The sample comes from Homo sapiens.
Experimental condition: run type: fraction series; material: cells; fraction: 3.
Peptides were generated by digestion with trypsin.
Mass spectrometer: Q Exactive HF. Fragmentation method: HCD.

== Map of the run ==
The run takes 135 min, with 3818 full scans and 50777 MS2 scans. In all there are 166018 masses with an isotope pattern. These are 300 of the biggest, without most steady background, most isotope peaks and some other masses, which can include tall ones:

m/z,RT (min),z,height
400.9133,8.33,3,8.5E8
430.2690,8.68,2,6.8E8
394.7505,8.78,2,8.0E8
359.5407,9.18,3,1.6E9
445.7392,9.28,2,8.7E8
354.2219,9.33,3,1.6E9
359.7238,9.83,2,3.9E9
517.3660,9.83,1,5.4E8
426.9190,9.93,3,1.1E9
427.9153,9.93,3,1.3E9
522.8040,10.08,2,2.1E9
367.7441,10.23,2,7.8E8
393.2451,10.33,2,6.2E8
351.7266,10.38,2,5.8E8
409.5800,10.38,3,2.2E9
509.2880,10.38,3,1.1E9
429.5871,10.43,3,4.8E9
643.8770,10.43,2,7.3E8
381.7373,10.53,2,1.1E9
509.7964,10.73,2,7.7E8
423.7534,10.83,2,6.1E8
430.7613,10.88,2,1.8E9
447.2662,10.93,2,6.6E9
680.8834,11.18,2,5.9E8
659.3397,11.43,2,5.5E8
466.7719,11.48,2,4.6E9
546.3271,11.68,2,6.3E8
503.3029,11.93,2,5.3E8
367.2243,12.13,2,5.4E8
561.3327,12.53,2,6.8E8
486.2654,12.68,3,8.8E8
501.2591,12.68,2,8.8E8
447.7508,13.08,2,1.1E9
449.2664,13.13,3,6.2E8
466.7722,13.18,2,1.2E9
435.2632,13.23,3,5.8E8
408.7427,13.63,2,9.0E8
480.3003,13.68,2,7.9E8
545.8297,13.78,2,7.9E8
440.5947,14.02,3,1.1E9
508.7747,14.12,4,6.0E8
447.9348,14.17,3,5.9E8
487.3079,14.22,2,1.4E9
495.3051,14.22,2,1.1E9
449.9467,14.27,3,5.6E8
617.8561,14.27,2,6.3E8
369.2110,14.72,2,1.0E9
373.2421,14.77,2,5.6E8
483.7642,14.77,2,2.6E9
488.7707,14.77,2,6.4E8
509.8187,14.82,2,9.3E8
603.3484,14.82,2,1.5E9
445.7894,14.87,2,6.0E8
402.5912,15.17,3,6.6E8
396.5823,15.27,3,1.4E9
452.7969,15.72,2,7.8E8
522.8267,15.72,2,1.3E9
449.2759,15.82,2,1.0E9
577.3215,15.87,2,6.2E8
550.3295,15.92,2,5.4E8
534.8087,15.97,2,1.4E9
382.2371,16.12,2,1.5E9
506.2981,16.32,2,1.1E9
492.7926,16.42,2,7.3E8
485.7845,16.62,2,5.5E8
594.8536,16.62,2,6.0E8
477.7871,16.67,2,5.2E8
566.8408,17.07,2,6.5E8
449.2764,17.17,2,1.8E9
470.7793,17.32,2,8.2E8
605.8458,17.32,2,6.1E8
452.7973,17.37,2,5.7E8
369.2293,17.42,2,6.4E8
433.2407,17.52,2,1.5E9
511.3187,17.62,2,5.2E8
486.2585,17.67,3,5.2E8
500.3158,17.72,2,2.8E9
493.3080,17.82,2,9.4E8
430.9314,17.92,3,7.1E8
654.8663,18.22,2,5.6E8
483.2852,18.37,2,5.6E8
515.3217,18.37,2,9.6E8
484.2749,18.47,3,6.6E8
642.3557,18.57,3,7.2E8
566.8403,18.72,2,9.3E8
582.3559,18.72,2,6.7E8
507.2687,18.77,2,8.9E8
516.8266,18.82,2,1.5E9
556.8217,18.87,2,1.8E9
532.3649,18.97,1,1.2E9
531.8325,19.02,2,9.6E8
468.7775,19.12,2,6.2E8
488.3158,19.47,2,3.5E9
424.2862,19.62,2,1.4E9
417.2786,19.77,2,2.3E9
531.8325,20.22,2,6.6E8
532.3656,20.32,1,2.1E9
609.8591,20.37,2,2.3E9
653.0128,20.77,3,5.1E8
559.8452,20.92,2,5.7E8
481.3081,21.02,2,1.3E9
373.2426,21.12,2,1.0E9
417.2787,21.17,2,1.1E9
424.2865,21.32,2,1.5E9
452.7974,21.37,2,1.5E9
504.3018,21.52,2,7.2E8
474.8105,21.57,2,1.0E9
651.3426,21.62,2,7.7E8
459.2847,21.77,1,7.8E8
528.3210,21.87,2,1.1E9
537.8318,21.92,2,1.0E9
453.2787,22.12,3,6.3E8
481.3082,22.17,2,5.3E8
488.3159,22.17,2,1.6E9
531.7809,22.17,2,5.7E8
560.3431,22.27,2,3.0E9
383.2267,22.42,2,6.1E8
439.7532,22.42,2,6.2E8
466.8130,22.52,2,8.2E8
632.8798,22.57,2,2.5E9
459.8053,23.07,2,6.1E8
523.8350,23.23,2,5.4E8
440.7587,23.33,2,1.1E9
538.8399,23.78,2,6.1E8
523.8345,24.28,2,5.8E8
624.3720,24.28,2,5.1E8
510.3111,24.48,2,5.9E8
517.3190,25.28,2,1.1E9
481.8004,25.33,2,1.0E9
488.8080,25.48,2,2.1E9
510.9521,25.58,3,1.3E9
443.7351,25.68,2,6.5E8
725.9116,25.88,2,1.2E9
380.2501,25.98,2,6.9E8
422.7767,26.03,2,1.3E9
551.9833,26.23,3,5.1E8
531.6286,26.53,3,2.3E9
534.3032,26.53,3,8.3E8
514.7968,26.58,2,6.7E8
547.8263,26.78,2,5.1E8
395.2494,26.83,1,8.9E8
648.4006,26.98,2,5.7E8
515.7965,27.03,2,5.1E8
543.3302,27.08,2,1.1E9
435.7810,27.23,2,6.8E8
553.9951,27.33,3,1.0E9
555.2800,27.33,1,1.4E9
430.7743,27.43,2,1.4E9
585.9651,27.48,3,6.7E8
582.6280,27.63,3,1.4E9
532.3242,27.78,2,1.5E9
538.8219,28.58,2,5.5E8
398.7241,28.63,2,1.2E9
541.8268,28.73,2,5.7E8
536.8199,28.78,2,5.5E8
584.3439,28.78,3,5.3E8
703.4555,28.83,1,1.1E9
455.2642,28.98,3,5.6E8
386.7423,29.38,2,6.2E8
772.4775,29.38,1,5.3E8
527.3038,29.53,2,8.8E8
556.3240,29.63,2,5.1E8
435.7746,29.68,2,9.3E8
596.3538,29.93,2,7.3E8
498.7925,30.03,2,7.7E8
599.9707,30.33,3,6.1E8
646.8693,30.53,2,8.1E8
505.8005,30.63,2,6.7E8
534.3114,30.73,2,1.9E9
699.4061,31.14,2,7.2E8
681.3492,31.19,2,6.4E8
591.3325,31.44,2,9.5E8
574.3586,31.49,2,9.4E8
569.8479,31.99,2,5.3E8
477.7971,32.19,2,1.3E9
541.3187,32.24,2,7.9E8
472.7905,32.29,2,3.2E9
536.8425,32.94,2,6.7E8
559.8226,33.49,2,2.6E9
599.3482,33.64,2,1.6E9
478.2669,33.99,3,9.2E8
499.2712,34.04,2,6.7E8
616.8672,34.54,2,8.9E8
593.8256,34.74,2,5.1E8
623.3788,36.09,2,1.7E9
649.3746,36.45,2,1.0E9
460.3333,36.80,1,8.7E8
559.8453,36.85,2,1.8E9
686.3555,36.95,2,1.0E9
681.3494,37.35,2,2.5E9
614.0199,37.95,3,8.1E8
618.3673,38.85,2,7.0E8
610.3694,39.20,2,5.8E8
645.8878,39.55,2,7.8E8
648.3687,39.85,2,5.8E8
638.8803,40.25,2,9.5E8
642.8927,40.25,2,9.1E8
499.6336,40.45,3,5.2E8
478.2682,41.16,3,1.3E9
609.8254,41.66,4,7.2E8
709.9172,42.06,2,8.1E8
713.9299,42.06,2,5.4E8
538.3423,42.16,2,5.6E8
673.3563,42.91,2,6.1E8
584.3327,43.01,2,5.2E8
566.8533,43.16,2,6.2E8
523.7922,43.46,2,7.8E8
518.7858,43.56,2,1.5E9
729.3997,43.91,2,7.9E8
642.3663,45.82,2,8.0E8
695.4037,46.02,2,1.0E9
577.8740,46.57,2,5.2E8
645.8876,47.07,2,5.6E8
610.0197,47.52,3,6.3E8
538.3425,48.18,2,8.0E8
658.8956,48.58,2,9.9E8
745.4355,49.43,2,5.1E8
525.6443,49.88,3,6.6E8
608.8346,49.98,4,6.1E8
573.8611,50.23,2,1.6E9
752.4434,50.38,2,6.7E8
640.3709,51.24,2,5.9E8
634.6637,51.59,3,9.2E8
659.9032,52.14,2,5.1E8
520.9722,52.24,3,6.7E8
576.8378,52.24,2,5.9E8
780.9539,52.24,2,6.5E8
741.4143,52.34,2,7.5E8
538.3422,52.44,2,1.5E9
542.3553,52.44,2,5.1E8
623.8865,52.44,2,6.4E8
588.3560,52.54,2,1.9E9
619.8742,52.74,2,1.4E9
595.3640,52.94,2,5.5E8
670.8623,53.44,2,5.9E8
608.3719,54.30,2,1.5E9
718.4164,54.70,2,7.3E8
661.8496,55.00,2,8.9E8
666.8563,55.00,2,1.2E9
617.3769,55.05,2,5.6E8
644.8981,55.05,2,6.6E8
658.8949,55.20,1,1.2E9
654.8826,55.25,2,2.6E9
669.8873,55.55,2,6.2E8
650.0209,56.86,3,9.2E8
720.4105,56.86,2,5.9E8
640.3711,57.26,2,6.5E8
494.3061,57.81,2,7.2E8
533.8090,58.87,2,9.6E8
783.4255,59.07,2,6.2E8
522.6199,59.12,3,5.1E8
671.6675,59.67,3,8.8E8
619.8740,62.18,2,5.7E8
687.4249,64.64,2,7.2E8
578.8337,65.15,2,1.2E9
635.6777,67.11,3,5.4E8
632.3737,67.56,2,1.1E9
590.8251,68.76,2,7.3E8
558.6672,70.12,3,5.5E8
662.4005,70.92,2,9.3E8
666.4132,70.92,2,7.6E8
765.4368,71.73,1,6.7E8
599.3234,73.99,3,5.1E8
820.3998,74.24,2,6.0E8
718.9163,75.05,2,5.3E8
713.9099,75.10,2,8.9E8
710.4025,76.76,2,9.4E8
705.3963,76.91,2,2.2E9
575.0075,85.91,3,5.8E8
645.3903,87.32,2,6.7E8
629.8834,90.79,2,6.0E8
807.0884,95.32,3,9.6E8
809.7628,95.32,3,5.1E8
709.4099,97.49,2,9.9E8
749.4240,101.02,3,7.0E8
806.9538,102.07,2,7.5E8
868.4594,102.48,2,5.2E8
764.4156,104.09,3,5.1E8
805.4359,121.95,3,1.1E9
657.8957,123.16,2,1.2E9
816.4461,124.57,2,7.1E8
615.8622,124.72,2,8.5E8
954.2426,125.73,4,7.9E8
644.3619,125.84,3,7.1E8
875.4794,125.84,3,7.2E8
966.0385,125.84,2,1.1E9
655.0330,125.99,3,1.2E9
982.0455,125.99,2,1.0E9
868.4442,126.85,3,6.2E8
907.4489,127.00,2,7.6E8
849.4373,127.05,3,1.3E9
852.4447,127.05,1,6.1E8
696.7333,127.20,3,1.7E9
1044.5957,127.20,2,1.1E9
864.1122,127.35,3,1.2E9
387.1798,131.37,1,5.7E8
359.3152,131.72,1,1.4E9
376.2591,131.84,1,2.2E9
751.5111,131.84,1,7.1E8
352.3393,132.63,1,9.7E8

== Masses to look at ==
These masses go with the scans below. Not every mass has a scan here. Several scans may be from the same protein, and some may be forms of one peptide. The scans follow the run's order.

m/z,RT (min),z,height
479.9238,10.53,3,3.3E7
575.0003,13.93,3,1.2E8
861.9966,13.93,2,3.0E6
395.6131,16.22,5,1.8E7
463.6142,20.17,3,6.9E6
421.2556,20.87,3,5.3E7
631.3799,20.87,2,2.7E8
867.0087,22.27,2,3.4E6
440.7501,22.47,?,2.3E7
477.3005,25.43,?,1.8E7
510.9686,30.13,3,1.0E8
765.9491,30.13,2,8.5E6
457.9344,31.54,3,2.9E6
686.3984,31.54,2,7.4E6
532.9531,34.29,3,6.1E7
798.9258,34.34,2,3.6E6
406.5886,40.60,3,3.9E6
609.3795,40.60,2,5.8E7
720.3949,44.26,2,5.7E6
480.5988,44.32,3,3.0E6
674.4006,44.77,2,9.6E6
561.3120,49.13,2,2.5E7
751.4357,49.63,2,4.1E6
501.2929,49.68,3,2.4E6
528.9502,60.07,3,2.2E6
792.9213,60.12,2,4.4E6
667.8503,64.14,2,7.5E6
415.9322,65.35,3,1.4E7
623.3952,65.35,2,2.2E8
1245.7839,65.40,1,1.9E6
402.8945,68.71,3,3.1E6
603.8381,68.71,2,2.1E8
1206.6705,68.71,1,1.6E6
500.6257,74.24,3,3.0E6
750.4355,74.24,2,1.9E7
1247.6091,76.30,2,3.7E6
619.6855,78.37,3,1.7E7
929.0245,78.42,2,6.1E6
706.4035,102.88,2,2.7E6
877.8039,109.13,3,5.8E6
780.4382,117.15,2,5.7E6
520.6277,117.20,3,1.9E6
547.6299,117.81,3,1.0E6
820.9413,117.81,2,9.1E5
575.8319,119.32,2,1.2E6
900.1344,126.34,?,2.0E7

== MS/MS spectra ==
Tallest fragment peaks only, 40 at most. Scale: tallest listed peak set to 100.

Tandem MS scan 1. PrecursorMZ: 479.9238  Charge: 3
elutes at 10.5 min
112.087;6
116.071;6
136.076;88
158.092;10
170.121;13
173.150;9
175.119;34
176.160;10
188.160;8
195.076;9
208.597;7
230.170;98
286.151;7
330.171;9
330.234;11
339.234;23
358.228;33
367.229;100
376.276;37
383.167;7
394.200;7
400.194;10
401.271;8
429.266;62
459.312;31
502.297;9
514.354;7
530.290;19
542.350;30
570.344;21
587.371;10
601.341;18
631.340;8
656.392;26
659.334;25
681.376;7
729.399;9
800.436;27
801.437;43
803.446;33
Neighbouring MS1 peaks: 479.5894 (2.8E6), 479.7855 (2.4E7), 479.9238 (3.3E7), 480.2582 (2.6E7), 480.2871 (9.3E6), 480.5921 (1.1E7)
Proposed sequence: (tmt)-HYEQQM(ox)K(tmt)
Estimated probability: 99%
Ions assigned:
y1 376.276
b1 367.229
b2 530.290
b3 659.334
b3(2+) 330.171
b4(2+) 394.200
y2-CH4SO 459.312
y3-CH4SO 587.371
a1 339.234
a2 502.297
a3 631.340
immonium Y 136.076
whole tag 230.170

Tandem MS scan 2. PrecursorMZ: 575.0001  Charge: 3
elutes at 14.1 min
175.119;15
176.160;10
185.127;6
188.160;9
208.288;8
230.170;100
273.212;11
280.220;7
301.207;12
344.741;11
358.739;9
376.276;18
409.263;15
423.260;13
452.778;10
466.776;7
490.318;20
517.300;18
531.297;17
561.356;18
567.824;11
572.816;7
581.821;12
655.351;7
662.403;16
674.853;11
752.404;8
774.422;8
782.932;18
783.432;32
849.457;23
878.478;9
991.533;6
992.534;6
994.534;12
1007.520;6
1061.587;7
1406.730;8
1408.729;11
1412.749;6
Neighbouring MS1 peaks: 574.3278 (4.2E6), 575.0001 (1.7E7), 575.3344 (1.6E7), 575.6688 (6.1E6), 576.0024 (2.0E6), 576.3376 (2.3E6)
Proposed sequence: (tmt)-K(tmt)EESETANK(tmt)
Estimated probability: 99%
Ions assigned:
y1 376.276
y2 490.318
y3 561.356
y4 662.403
y6 878.478
y7 1007.520
b2(2+) 358.739
b3(2+) 423.260
b4(2+) 466.776
b5 1061.587
b5(2+) 531.297
b6(2+) 581.821
y5-NH3 774.422
b6-H2O(2+) 572.816
whole tag 230.170

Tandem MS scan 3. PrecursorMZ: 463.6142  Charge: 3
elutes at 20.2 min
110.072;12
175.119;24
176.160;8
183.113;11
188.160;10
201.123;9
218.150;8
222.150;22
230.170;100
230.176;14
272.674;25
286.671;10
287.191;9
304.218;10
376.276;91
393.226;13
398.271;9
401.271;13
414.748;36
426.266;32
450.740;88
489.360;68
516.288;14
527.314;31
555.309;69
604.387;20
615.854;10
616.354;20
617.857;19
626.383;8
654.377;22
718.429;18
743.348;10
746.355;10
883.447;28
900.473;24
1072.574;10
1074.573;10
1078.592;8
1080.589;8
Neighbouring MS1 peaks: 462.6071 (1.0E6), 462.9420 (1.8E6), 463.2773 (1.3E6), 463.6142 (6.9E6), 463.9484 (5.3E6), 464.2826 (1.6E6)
Proposed sequence: (tmt)-GREVNDLK(tmt)
Estimated probability: 99%
Ions assigned:
y1 376.276
y2 489.360
y3 604.387
y4 718.429
b1 287.191
b2(2+) 222.150
b3(2+) 286.671
b5(2+) 393.226
b6 900.473
b6(2+) 450.740
b2-NH3 426.266
b3-NH3 555.309
b4-NH3 654.377
b6-NH3 883.447
whole tag 230.170

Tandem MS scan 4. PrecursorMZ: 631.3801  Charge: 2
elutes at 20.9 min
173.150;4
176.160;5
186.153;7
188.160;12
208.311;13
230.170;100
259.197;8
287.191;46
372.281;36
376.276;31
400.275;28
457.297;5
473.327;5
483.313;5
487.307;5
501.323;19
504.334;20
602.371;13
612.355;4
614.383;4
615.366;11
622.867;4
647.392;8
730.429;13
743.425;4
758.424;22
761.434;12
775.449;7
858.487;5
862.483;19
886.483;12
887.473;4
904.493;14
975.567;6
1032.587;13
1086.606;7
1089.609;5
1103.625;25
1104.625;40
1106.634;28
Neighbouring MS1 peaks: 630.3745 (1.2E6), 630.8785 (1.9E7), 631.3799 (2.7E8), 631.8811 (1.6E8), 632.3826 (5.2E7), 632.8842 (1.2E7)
Proposed sequence: (tmt)-GITEQQK(tmt)
Estimated probability: 99%
Ions assigned:
y1 376.276
y2 504.334
y4 761.434
y5 862.483
y6 975.567
b1 287.191
b2 400.275
b3 501.323
b5 758.424
b6 886.483
y2-NH3 487.307
y3-H2O 614.383
y3-NH3 615.366
y4-H2O 743.425
b3-H2O 483.313
b4-H2O 612.355
a1 259.197
a2 372.281
a3 473.327
a5 730.429
a6 858.487
precursor-NH3(2+) 622.867
whole tag 230.170

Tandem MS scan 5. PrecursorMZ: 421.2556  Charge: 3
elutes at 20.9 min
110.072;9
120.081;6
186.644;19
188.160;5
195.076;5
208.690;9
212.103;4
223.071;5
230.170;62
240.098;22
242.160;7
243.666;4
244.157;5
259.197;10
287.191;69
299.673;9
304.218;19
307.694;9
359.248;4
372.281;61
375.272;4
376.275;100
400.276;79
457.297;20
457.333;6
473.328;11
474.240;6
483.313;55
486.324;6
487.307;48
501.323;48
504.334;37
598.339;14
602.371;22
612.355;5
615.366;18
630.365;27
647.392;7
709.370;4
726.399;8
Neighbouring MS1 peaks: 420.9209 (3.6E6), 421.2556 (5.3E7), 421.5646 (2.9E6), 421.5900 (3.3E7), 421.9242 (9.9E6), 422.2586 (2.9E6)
Same neutral mass as scan 4, in a different charge state and at about the same time. Shared peaks include that scan's b1, b2, b3, y1 and y2.
Proposed sequence: (tmt)-GITEQQK(tmt)
Estimated probability: 99%
Ions assigned:
y1 376.275
y2 504.334
b1 287.191
b2 400.276
b3 501.323
b4 630.365
y1-NH3 359.248
y2-H2O 486.324
y2-NH3 487.307
y2-NH3(2+) 244.157
y3-NH3 615.366
b3-H2O 483.313
b4-H2O 612.355
a1 259.197
a2 372.281
a3 473.328
a4 602.371
whole tag 230.170

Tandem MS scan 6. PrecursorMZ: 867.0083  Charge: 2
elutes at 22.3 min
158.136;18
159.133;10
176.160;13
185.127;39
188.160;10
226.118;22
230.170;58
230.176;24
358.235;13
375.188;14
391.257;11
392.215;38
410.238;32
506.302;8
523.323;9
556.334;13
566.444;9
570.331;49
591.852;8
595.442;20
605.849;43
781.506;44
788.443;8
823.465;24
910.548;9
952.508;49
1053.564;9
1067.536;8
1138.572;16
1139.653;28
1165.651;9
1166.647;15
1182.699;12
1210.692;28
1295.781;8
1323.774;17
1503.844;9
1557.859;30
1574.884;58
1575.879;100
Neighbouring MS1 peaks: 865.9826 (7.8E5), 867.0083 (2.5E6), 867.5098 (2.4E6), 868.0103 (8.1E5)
Proposed sequence: no peptide assigned

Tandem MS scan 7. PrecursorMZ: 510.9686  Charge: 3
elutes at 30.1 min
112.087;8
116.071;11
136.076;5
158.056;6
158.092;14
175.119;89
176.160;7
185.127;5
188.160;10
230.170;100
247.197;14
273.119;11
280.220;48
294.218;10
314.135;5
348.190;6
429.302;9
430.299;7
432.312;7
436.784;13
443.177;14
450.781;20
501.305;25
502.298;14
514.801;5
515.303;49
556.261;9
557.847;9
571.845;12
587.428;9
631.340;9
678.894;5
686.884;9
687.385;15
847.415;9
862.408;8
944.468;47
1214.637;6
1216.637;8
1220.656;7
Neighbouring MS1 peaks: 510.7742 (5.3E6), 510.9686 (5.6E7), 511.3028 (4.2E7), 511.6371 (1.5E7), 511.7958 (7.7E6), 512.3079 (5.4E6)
Proposed sequence: (tmt)-K(tmt)PSEELVDR
Estimated probability: 99%
Ions assigned:
y1 175.119
y4 502.298
y5 631.340
y7 847.415
y8 944.468
b1 587.428
b1(2+) 294.218
b4(2+) 450.781
b5(2+) 515.303
b6(2+) 571.845
b8(2+) 678.894
y1-NH3 158.092
y2-NH3 273.119
internal PSE 314.135
internal PSEE 443.177
internal PSEEL 556.261
immonium R-NH3 112.087
whole tag 230.170

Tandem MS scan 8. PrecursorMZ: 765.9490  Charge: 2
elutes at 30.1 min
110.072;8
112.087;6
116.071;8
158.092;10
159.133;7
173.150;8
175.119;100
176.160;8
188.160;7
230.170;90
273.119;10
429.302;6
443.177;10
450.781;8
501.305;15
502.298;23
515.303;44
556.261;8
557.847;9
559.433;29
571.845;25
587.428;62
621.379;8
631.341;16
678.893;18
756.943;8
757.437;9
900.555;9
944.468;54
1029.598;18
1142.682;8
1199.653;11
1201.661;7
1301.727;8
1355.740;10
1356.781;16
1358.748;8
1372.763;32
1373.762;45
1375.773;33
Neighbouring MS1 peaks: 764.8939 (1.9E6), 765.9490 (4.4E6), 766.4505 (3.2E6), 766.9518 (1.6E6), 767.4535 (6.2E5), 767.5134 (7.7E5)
Same neutral mass as scan 7, at another charge and at about the same time. The peaks in common include scan 7's b4(2+), b5(2+), b6(2+), b8(2+), y1, y4, y5 and y8.
Proposed sequence: (tmt)-K(tmt)PSEELVDR
Estimated probability: 99%
Ions assigned:
y1 175.119
y4 502.298
y5 631.341
y8 944.468
b1 587.428
b4 900.555
b4(2+) 450.781
b5 1029.598
b5(2+) 515.303
b6 1142.682
b6(2+) 571.845
b7(2+) 621.379
b8 1356.781
b8(2+) 678.893
y1-NH3 158.092
y2-NH3 273.119
a1 559.433
precursor-H2O(2+) 756.943
precursor-NH3(2+) 757.437
internal PSEE 443.177
internal PSEEL 556.261
immonium R-NH3 112.087
whole tag 230.170

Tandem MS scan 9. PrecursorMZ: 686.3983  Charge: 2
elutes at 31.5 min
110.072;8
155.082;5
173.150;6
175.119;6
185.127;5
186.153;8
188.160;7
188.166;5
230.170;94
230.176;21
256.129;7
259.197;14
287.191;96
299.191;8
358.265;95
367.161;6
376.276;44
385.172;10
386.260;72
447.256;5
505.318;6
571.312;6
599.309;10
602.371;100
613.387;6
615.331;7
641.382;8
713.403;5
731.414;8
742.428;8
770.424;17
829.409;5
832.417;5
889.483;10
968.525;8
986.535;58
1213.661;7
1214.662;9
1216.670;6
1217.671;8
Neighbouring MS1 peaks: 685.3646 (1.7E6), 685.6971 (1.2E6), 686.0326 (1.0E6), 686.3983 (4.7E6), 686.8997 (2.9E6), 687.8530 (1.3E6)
Proposed sequence: (tmt)-GVPGTEPEK(tmt)
Estimated probability: 99%
Ions assigned:
y1 376.276
y2 505.318
y3 602.371
y4 731.414
y6 889.483
y7 986.535
b1 287.191
b2 386.260
b5 641.382
b6 770.424
y4-H2O 713.403
y7-H2O 968.525
a1 259.197
a2 358.265
a5 613.387
a6 742.428
internal PG 155.082
internal PGT 256.129
internal PGTE 385.172
whole tag 230.170

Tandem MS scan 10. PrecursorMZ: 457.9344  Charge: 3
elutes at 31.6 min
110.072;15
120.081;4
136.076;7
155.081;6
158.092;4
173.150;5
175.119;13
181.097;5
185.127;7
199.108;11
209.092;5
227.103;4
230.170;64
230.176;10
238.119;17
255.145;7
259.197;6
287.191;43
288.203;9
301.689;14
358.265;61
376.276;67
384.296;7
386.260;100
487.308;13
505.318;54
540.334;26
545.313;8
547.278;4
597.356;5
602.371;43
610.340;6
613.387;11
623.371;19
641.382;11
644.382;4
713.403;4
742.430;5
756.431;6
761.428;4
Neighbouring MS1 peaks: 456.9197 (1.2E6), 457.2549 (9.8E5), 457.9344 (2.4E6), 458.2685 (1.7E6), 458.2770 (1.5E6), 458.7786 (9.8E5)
The same neutral mass as scan 9, in a different charge state and at about the same time. The peaks in common include that scan's b1, b2, b5, y1, y2 and y3.
Proposed sequence: (tmt)-GVPGTEPEK(tmt)
Estimated probability: 99%
Ions assigned:
y1 376.276
y2 505.318
y3 602.371
y3(2+) 301.689
b1 287.191
b2 386.260
b4 540.334
b5 641.382
y2-H2O 487.308
y4-H2O 713.403
b5-H2O 623.371
a1 259.197
a2 358.265
a5 613.387
internal PG 155.081
internal EP-CO 199.108
internal EP-H2O 209.092
internal EP 227.103
whole tag 230.170

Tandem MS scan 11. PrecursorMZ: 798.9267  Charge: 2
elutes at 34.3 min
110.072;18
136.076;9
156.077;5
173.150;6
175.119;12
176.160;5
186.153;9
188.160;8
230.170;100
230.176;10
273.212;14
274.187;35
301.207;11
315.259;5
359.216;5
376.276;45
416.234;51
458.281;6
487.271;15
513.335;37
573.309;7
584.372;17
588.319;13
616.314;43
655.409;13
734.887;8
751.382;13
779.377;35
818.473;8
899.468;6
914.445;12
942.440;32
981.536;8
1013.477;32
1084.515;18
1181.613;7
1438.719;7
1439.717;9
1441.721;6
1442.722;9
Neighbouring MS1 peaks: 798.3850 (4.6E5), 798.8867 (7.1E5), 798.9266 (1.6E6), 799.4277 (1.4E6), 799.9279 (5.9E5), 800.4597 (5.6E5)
Proposed sequence: (tmt)-ADAEYYAAHK(tmt)
Estimated probability: 99%
Ions assigned:
y1 376.276
y2 513.335
y3 584.372
y4 655.409
y5 818.473
y6 981.536
y8 1181.613
b1 301.207
b2 416.234
b3 487.271
b4 616.314
b5 779.377
b6 942.440
b7 1013.477
b8 1084.515
a1 273.212
a4 588.319
a5 751.382
a6 914.445
immonium H 110.072
immonium Y 136.076
whole tag 230.170

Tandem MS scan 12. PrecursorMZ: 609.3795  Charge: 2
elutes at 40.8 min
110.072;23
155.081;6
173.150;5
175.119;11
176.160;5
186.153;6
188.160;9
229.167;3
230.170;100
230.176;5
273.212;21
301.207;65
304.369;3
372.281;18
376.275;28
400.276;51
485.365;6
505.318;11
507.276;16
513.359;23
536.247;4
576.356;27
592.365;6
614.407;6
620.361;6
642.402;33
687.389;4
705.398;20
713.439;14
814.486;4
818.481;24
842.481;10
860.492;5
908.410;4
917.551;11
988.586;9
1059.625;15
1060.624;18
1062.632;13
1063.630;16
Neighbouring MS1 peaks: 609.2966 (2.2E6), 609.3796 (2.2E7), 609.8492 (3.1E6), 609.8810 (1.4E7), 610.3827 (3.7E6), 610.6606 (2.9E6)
Proposed sequence: (tmt)-AVIEAEK(tmt)
Estimated probability: 99%
Ions assigned:
y1 376.275
y2 505.318
y3 576.356
y4 705.398
y5 818.481
y6 917.551
b1 301.207
b2 400.276
b3 513.359
b4 642.402
b5 713.439
b6 842.481
y4-H2O 687.389
a1 273.212
a2 372.281
a3 485.365
a4 614.407
a6 814.486
whole tag 230.170

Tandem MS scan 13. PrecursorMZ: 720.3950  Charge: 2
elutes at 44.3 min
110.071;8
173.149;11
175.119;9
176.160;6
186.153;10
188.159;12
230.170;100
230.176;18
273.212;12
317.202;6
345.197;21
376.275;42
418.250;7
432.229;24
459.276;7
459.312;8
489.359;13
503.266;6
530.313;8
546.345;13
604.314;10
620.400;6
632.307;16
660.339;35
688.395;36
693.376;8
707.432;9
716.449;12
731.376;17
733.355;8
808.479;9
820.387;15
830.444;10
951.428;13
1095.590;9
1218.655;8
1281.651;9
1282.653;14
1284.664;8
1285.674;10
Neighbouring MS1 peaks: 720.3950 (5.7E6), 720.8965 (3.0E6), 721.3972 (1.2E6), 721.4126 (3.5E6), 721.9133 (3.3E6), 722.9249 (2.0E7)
Proposed sequence: (tmt)-DTGETSMLK(tmt)
Estimated probability: 99%
Ions assigned:
y1 376.275
y2 489.359
y3 620.400
y4 707.432
y5 808.479
y8 1095.590
b1 345.197
b3 503.266
b4 632.307
b5 733.355
b6 820.387
b7 951.428
a1 317.202
a2 418.250
a4 604.314
whole tag 230.170

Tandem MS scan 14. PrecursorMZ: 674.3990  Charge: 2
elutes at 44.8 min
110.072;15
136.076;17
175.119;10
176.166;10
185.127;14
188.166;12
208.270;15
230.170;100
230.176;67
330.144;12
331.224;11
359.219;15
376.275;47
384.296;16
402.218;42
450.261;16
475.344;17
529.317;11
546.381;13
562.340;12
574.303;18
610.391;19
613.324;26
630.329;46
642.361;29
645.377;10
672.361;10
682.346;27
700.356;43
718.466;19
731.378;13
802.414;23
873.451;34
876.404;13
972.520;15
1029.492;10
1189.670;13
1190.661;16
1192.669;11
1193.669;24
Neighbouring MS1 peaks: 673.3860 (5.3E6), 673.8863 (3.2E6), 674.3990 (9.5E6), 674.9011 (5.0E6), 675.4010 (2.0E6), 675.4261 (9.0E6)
Proposed sequence: (tmt)-GDLDTAAVK(tmt)
Estimated probability: 99%
Ions assigned:
y1 376.275
y2 475.344
y3 546.381
y5 718.466
b2 402.218
b4 630.329
b5 731.378
b6 802.414
b7 873.451
b8 972.520
whole tag 230.170

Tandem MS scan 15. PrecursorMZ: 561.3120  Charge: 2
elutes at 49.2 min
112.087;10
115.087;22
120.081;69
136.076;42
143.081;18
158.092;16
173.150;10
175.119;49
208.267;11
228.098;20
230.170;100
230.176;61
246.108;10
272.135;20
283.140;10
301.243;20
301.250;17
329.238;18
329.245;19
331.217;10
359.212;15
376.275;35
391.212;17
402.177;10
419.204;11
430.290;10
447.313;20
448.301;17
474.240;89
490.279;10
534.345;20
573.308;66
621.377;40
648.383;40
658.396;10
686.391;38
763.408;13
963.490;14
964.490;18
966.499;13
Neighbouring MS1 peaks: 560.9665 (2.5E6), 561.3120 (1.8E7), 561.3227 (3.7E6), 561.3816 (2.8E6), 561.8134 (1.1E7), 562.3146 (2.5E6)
Proposed sequence: (tmt)-EDVIFNR
Estimated probability: 99%
Ions assigned:
y1 175.119
y5 648.383
y6 763.408
b1 359.212
b2 474.240
b3 573.308
b4 686.391
y1-NH3 158.092
y2-NH3 272.135
y3-NH3 419.204
a1 331.217
a4 658.396
immonium R-NH3 112.087
immonium F 120.081
whole tag 230.170

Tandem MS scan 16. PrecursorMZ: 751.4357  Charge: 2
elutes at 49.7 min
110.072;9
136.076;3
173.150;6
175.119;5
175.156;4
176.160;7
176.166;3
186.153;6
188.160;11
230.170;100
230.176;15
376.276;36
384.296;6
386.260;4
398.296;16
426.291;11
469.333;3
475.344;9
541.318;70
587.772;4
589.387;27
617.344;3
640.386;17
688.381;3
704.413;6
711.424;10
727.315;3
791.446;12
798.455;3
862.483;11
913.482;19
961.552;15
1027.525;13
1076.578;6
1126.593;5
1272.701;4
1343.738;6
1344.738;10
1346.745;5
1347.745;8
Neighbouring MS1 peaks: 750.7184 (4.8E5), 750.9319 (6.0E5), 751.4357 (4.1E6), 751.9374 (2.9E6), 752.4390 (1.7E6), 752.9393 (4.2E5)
Proposed sequence: (tmt)-PVDVASDNVK(tmt)
Estimated probability: 99%
Ions assigned:
y1 376.276
y2 475.344
y3 589.387
y4 704.413
y5 791.446
y6 862.483
y7 961.552
y8 1076.578
b2 426.291
b3 541.318
b4 640.386
b5 711.424
b6 798.455
b7 913.482
b8 1027.525
b9 1126.593
a2 398.296
whole tag 230.170

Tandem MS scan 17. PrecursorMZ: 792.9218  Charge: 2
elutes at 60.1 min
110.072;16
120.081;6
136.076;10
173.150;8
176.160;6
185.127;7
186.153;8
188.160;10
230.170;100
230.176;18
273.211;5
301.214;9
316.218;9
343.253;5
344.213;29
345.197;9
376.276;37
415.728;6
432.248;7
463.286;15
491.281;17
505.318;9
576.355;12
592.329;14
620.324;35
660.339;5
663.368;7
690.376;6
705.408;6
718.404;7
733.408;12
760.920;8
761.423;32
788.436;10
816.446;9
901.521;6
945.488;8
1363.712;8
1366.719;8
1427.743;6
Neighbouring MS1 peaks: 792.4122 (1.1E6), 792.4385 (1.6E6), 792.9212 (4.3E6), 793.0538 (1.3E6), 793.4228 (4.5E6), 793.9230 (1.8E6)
Proposed sequence: (tmt)-NFELM(ox)EAEK(tmt)
Estimated probability: 99%
Ions assigned:
y1 376.276
y2 505.318
y3 576.355
b1 344.213
b2 491.281
b3 620.324
b4 733.408
y5-CH4SO 788.436
y6-CH4SO 901.521
b5-CH4SO 816.446
b6-CH4SO 945.488
a1 316.218
a2 463.286
a3 592.329
a4 705.408
precursor-CH4SO(2+) 760.920
immonium F 120.081
whole tag 230.170

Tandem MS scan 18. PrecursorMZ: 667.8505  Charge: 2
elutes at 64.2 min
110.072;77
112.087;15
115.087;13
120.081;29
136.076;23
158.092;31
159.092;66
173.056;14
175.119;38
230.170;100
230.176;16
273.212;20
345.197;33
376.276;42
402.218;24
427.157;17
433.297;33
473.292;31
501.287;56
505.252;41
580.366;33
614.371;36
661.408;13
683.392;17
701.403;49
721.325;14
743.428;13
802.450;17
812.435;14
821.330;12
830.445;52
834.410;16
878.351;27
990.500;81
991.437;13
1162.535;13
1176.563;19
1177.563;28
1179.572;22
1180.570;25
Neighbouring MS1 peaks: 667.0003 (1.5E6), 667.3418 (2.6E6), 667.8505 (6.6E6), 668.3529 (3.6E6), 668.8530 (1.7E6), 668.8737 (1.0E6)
Proposed sequence: (tmt)-DGVLSEWSGR
Estimated probability: 99%
Ions assigned:
y1 175.119
y4 505.252
y6 721.325
y7 834.410
y9 990.500
b1 345.197
b2 402.218
b3 501.287
b4 614.371
b5 701.403
b6 830.445
y1-NH3 158.092
b5-H2O 683.392
b6-H2O 812.435
a3 473.292
a6 802.450
immonium R-NH3 112.087
immonium W 159.092
whole tag 230.170

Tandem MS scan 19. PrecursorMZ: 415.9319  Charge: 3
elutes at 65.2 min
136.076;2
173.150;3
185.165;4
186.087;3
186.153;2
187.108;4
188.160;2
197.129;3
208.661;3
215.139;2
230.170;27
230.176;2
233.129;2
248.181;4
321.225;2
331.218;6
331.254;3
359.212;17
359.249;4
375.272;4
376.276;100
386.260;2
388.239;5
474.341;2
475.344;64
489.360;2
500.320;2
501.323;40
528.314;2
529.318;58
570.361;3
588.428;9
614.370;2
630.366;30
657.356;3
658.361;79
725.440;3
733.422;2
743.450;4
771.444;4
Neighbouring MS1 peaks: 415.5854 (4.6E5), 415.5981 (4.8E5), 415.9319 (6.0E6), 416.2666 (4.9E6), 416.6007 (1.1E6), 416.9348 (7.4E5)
Proposed sequence: (tmt)-EGLEIVK(tmt)
Estimated probability: 95%
Ions assigned:
y1 376.276
y2 475.344
y3 588.428
b1 359.212
b3 529.318
b4 658.361
b5 771.444
y1-NH3 359.249
a1 331.218
a2 388.239
a3 501.323
a4 630.366
a5 743.450
whole tag 230.170

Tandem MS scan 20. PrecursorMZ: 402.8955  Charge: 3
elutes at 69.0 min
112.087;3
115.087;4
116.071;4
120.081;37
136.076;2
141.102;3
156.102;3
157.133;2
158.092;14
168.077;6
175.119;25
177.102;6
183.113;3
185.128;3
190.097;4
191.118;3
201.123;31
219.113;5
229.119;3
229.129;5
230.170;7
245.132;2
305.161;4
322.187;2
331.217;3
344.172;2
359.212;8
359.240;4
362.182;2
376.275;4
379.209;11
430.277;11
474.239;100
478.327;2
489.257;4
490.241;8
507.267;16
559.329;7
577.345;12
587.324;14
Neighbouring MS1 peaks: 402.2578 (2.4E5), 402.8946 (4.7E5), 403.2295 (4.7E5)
Proposed sequence: (tmt)-EDIIQGFR
Estimated probability: 99%
Ions assigned:
y1 175.119
y2 322.187
y3 379.209
y4 507.267
b1 359.212
b2 474.239
b3 587.324
y1-NH3 158.092
y2-NH3 305.161
y3-NH3 362.182
y4-H2O 489.257
y4-NH3 490.241
a1 331.217
a3 559.329
internal DI-CO 201.123
internal DI 229.119
immonium R-NH3 112.087
immonium F 120.081
whole tag 230.170

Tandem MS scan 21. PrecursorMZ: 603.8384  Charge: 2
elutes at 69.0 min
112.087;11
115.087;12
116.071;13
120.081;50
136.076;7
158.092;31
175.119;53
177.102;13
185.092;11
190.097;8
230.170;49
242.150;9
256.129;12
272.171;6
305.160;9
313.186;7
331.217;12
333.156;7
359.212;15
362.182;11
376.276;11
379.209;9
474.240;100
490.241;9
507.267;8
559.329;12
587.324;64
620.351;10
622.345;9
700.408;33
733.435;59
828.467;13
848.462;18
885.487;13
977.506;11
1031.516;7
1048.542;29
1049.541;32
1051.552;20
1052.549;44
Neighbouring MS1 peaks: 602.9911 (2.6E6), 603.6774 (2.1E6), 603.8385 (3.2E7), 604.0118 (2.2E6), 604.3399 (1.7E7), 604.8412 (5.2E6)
Same neutral mass as scan 20, at another charge and at about the same time. Shared peaks include scan 20's b1, b2, b3, y1, y3 and y4.
Proposed sequence: (tmt)-EDIIQGFR
Estimated probability: 99%
Ions assigned:
y1 175.119
y3 379.209
y4 507.267
y5 620.351
y6 733.435
y7 848.462
b1 359.212
b2 474.240
b3 587.324
b4 700.408
b5 828.467
b6 885.487
y1-NH3 158.092
y2-NH3 305.160
y3-NH3 362.182
y4-NH3 490.241
a1 331.217
a3 559.329
internal IQ 242.150
internal QGF 333.156
immonium R-NH3 112.087
immonium F 120.081
whole tag 230.170

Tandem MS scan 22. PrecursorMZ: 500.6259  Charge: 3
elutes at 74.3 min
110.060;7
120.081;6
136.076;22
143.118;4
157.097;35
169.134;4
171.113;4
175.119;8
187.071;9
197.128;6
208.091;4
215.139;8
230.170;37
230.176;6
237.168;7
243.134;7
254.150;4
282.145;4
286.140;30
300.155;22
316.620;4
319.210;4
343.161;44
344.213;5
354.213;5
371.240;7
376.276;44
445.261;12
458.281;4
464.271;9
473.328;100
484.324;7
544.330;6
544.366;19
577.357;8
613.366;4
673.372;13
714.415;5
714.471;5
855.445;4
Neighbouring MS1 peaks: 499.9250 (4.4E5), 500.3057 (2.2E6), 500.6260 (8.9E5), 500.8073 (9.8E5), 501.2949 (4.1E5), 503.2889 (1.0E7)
Proposed sequence: (tmt)-NTVEITELPVR
Estimated probability: 90%
Ions assigned:
y1 175.119
y3 371.240
y4 484.324
y5 613.366
y6 714.415
b1 344.213
b2 445.261
b3 544.330
b4 673.372
y3-NH3 354.213
whole tag 230.170

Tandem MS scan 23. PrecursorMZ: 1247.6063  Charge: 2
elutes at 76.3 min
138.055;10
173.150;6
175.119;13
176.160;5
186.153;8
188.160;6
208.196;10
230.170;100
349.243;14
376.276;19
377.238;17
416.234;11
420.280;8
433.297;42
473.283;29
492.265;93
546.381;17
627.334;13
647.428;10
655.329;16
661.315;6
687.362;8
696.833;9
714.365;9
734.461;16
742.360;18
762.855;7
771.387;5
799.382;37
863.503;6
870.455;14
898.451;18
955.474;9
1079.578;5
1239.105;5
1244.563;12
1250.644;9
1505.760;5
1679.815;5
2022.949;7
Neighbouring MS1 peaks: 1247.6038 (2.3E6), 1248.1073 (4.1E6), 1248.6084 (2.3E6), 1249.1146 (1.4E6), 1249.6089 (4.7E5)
Proposed sequence: (tmt)-FDYSGVGSSDGNSEESTLGK(tmt)
Estimated probability: 99%
Ions assigned:
y1 376.276
y2 433.297
y3 546.381
y4 647.428
y5 734.461
y6 863.503
y8 1079.578
y10 1250.644
b1 377.238
b2 492.265
b3 655.329
b4 742.360
b5 799.382
b6 898.451
b7 955.474
b10 1244.563
a1 349.243
a3 627.334
a4 714.365
a5 771.387
a6 870.455
whole tag 230.170

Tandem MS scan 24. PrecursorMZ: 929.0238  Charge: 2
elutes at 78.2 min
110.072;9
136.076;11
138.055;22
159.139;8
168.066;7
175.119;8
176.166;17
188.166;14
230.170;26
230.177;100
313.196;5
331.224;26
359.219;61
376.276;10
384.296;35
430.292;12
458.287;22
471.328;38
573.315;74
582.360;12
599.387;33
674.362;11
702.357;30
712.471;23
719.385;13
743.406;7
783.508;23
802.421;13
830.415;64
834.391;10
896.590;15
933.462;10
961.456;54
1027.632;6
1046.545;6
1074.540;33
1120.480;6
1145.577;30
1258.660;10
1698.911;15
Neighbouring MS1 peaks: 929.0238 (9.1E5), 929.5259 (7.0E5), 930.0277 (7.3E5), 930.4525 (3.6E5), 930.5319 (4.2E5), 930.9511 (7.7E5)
Proposed sequence: (tmt)-VDEEQMK(tmt)YK(tmt)
Estimated probability: 95%
Ions assigned:
y1 376.276
y3 896.590
y4 1027.632
b3 573.315
b4 702.357
b5 830.415
b6 961.456
a4 674.362
a5 802.421
a6 933.462
immonium Y 136.076
whole tag 230.170

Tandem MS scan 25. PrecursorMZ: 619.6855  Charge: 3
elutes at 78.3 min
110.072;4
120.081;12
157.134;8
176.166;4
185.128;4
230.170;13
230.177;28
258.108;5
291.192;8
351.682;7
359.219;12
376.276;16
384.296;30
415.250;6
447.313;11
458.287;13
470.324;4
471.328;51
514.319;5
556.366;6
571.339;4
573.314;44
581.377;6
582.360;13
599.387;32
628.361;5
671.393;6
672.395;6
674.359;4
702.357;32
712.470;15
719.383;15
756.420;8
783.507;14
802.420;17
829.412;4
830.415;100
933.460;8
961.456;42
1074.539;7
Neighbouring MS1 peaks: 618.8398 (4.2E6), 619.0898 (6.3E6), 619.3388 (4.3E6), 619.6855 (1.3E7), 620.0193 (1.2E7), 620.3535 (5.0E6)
Same neutral mass as scan 24, at another charge and at about the same time. Recurring here: that scan's b3, b4, b5, b6 and y1.
Proposed sequence: (tmt)-VDEEQMK(tmt)YK(tmt)
Estimated probability: 98%
Ions assigned:
y1 376.276
y4(2+) 514.319
b3 573.314
b4 702.357
b5 830.415
b6 961.456
a4 674.359
a5 802.420
a6 933.460
whole tag 230.170

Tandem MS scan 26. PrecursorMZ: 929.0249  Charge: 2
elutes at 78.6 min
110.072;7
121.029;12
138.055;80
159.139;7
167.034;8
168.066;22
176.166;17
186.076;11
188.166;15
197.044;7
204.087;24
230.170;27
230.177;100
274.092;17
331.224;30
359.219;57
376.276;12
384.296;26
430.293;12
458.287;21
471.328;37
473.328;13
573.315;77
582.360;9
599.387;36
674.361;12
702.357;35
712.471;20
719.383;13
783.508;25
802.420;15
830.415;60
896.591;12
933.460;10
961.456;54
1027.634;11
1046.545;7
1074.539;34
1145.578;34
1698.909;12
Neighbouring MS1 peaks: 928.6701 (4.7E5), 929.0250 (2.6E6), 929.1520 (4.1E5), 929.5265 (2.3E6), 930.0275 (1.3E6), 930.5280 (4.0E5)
The same neutral mass as scan 25, in a different charge state and at about the same time. Shared peaks include scan 25's b3, b4, b5, b6 and y1.
Proposed sequence: (tmt)-VDEEQMK(tmt)YK(tmt)
Estimated probability: 95%
Ions assigned:
y1 376.276
y3 896.591
y4 1027.634
b3 573.315
b4 702.357
b5 830.415
b6 961.456
a4 674.361
a5 802.420
a6 933.460
whole tag 230.170

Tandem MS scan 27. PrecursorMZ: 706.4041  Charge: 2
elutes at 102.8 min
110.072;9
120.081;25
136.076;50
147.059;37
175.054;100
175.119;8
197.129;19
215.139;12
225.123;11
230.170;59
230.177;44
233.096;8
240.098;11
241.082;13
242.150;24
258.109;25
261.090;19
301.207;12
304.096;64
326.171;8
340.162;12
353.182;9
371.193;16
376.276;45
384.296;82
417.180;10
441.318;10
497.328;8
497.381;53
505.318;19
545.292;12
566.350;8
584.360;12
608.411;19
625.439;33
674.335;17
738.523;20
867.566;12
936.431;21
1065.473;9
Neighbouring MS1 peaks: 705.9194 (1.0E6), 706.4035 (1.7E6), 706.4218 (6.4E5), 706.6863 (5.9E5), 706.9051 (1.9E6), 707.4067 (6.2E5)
Proposed sequence: unassigned

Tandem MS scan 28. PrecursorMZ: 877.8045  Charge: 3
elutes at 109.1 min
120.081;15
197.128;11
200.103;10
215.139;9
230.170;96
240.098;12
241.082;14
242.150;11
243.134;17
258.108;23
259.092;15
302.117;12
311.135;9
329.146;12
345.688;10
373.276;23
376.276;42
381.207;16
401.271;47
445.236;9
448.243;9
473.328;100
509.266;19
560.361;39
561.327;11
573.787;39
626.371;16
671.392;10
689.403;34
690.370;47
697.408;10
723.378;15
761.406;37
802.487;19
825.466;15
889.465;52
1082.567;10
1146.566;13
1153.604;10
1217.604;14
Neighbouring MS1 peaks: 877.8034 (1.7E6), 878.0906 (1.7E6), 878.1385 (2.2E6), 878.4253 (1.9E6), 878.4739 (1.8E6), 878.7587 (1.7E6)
Proposed sequence: (tmt)-AM(ox)LEAQQEALEELQLESPK(tmt)
Estimated probability: 99%
Ions assigned:
y1 376.276
y2 473.328
y3 560.361
y4 689.403
y5 802.487
b2 448.243
b3 561.327
b4 690.370
b5 761.406
b6 889.465
b8 1146.566
b9 1217.604
y4-H2O 671.392
b4-CH4SO 626.371
b5-CH4SO 697.408
b6-CH4SO 825.466
b8-CH4SO 1082.567
b9-CH4SO 1153.604
internal AQ 200.103
internal LE-CO 215.139
internal QE-H2O 240.098
internal EE-H2O 241.082
internal LQ 242.150
internal LE 243.134
internal QE 258.108
internal EE 259.092
internal EAQ-H2O 311.135
internal EAQ 329.146
whole tag 230.170

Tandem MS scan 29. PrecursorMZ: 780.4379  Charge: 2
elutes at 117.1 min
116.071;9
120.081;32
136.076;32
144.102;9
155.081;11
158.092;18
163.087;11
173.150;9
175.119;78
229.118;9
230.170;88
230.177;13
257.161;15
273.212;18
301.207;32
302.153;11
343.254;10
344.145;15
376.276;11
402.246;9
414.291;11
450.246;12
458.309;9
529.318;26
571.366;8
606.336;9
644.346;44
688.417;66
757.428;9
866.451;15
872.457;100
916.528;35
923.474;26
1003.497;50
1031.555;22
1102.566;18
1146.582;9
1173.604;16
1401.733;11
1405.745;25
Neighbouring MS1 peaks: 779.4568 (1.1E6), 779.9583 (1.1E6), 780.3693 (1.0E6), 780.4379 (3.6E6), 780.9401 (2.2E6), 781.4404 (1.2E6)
Proposed sequence: (tmt)-ALDDLDMVAIVR
Estimated probability: 99%
Ions assigned:
y1 175.119
y4 458.309
y6 688.417
y8 916.528
y9 1031.555
y10 1146.582
b1 301.207
b2 414.291
b3 529.318
b4 644.346
b5 757.428
b6 872.457
b7 1003.497
b8 1102.566
b9 1173.604
y1-NH3 158.092
y2-NH3 257.161
a1 273.212
internal LD 229.118
internal MVA 302.153
internal LDD 344.145
whole tag 230.170

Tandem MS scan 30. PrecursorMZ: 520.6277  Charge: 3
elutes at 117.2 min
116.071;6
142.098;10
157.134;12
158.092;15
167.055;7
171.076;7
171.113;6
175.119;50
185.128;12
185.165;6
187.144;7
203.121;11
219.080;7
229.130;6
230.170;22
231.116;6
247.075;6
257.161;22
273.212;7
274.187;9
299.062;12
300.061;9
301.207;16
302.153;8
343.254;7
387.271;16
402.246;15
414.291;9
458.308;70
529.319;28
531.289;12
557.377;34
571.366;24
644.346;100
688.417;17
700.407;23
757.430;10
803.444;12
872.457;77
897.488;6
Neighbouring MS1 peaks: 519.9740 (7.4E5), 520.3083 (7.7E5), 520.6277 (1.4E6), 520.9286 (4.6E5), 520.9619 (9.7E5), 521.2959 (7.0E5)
The same neutral mass as scan 29, in a different charge state and at about the same time. Shared peaks include that scan's b2, b3, b4, b5, b6, y1, y4 and y6.
Proposed sequence: (tmt)-ALDDLDMVAIVR
Estimated probability: 99%
Ions assigned:
y1 175.119
y2 274.187
y3 387.271
y4 458.308
y5 557.377
y6 688.417
y7 803.444
b1 301.207
b2 414.291
b3 529.319
b4 644.346
b5 757.430
b6 872.457
y1-NH3 158.092
y2-NH3 257.161
a1 273.212
internal AI-CO 157.134
internal VA 171.113
internal AI 185.128
internal MV-CO 203.121
internal DM-CO 219.080
internal MV 231.116
internal DM 247.075
internal MVA 302.153
whole tag 230.170

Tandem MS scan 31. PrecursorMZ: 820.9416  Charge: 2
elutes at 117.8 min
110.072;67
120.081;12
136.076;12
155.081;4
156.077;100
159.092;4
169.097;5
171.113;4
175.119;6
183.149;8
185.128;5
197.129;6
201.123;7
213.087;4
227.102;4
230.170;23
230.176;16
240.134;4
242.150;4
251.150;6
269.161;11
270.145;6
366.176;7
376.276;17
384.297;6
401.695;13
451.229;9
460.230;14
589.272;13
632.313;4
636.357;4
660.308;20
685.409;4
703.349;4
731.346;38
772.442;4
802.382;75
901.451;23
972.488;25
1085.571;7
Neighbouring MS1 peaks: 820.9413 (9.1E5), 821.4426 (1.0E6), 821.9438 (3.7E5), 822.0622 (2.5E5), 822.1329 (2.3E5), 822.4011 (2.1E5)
Proposed sequence: (tmt)-DDEAAAVALSSLIH
Estimated probability: 99%
Ions assigned:
y1 156.077
y2 269.161
b2 460.230
b3 589.272
b4 660.308
b5 731.346
b6 802.382
b7 901.451
b8 972.488
b9 1085.571
y2-H2O 251.150
a4 632.313
a5 703.349
internal AV 171.113
internal AL 185.128
internal LS 201.123
internal AAV 242.150
immonium H 110.072
whole tag 230.170

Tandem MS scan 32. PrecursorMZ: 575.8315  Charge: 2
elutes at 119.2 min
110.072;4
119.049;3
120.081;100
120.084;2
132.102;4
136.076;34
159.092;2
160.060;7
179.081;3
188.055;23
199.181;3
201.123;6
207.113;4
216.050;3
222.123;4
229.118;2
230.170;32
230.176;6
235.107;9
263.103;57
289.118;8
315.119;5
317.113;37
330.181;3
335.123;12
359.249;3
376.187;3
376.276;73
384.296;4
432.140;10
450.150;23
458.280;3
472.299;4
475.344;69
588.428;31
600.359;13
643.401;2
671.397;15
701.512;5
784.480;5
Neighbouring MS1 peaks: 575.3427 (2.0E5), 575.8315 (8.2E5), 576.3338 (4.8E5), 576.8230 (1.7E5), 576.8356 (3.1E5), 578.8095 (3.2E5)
Proposed sequence: (ac)-EYVLEVK(tmt)
Estimated probability: 30%
Ions assigned:
y1 376.276
y2 475.344
b2 335.123
y1-NH3 359.249
b2-H2O 317.113
immonium Y 136.076
whole tag 230.170

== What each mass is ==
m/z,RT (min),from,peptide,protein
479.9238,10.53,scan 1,(tmt)-HYEQQM(ox)K(tmt),SULT1E1
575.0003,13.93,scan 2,(tmt)-K(tmt)EESETANK(tmt),TOP2B
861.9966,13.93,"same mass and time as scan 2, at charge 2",(tmt)-K(tmt)EESETANK(tmt),TOP2B
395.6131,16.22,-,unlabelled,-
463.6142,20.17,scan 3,(tmt)-GREVNDLK(tmt),TOP2B
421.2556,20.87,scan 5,(tmt)-GITEQQK(tmt),XRCC5
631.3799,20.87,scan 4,(tmt)-GITEQQK(tmt),XRCC5
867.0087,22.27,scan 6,unlabelled,-
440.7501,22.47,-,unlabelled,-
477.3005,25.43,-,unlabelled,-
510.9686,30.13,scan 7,(tmt)-K(tmt)PSEELVDR,SULT1E1
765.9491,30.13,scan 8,(tmt)-K(tmt)PSEELVDR,SULT1E1
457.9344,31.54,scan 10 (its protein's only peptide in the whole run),(tmt)-GVPGTEPEK(tmt),BLOC1S3 (rests on one peptide)
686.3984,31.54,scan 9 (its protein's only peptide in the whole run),(tmt)-GVPGTEPEK(tmt),BLOC1S3 (rests on one peptide)
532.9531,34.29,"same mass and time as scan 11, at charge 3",(tmt)-ADAEYYAAHK(tmt),ERLIN1
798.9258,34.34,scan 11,(tmt)-ADAEYYAAHK(tmt),ERLIN1
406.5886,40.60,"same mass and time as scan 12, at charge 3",(tmt)-AVIEAEK(tmt),ERLIN1
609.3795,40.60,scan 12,(tmt)-AVIEAEK(tmt),ERLIN1
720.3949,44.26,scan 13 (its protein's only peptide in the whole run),(tmt)-DTGETSMLK(tmt),STEAP1 (or a close relative) (rests on one peptide)
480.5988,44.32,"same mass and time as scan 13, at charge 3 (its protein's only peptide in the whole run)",(tmt)-DTGETSMLK(tmt),STEAP1 (or a close relative) (rests on one peptide)
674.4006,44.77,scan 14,(tmt)-GDLDTAAVK(tmt),TOP2B
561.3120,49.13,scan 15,(tmt)-EDVIFNR,SULT1E1
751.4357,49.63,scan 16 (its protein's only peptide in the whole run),(tmt)-PVDVASDNVK(tmt),TMEM38B (rests on one peptide)
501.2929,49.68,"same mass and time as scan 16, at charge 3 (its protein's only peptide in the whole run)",(tmt)-PVDVASDNVK(tmt),TMEM38B (rests on one peptide)
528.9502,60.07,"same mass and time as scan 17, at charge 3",(tmt)-NFELM(ox)EAEK(tmt),ERLIN1
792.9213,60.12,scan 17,(tmt)-NFELM(ox)EAEK(tmt),ERLIN1
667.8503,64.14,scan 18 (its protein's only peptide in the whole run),(tmt)-DGVLSEWSGR,FAM91A1 (rests on one peptide)
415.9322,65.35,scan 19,(tmt)-EGLEIVK(tmt),XRCC5
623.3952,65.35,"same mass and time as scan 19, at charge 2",(tmt)-EGLEIVK(tmt),XRCC5
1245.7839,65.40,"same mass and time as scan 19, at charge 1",(tmt)-EGLEIVK(tmt),XRCC5
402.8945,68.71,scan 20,(tmt)-EDIIQGFR,XRCC5
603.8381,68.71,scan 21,(tmt)-EDIIQGFR,XRCC5
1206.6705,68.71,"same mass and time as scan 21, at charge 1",(tmt)-EDIIQGFR,XRCC5
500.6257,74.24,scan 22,(tmt)-NTVEITELPVR,TOP2B
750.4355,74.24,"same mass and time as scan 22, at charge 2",(tmt)-NTVEITELPVR,TOP2B
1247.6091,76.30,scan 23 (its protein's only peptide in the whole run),(tmt)-FDYSGVGSSDGNSEESTLGK(tmt),ABHD10 (rests on one peptide)
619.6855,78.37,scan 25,(tmt)-VDEEQMK(tmt)YK(tmt),XRCC5
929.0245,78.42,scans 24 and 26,(tmt)-VDEEQMK(tmt)YK(tmt),XRCC5
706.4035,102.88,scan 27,unlabelled,-
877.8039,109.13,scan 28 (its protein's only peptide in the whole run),(tmt)-AM(ox)LEAQQEALEELQLESPK(tmt),MRPL40 (rests on one peptide)
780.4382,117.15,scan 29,(tmt)-ALDDLDMVAIVR,XRCC5
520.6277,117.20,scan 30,(tmt)-ALDDLDMVAIVR,XRCC5
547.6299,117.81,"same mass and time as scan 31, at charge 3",(tmt)-DDEAAAVALSSLIH,XRCC5
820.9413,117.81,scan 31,(tmt)-DDEAAAVALSSLIH,XRCC5
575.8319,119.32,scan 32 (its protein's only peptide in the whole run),(ac)-EYVLEVK(tmt) (only a guess),"TEX29, if the peptide is right (rests on one peptide)"
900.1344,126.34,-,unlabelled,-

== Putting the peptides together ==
- Scans 1, 7, 8 and 15: 3 peptides of Sulfotransferase 1E1 (SULT1E1, P49888). These scans cover residues 71-77, 213-221 and 278-284 of its 294 residues.
- Scans 2, 3, 14 and 22: 4 peptides of DNA topoisomerase 2-beta (TOP2B, Q02880). These scans cover residues 34-42, 940-950, 1170-1177 and 1263-1271 of its 1626 residues.
- Scans 4, 5, 19, 20, 21, 24, 25, 26, 29, 30 and 31: 6 peptides of X-ray repair cross-complementing protein 5 (XRCC5, P13010). These scans cover residues 196-209, 308-315, 326-334 and 369-394 of its 732 residues.
- Scans 11, 12 and 17: 3 peptides of Erlin-1 (ERLIN1, O75477). These scans cover residues 184-192, 216-222 and 260-269 of its 348 residues.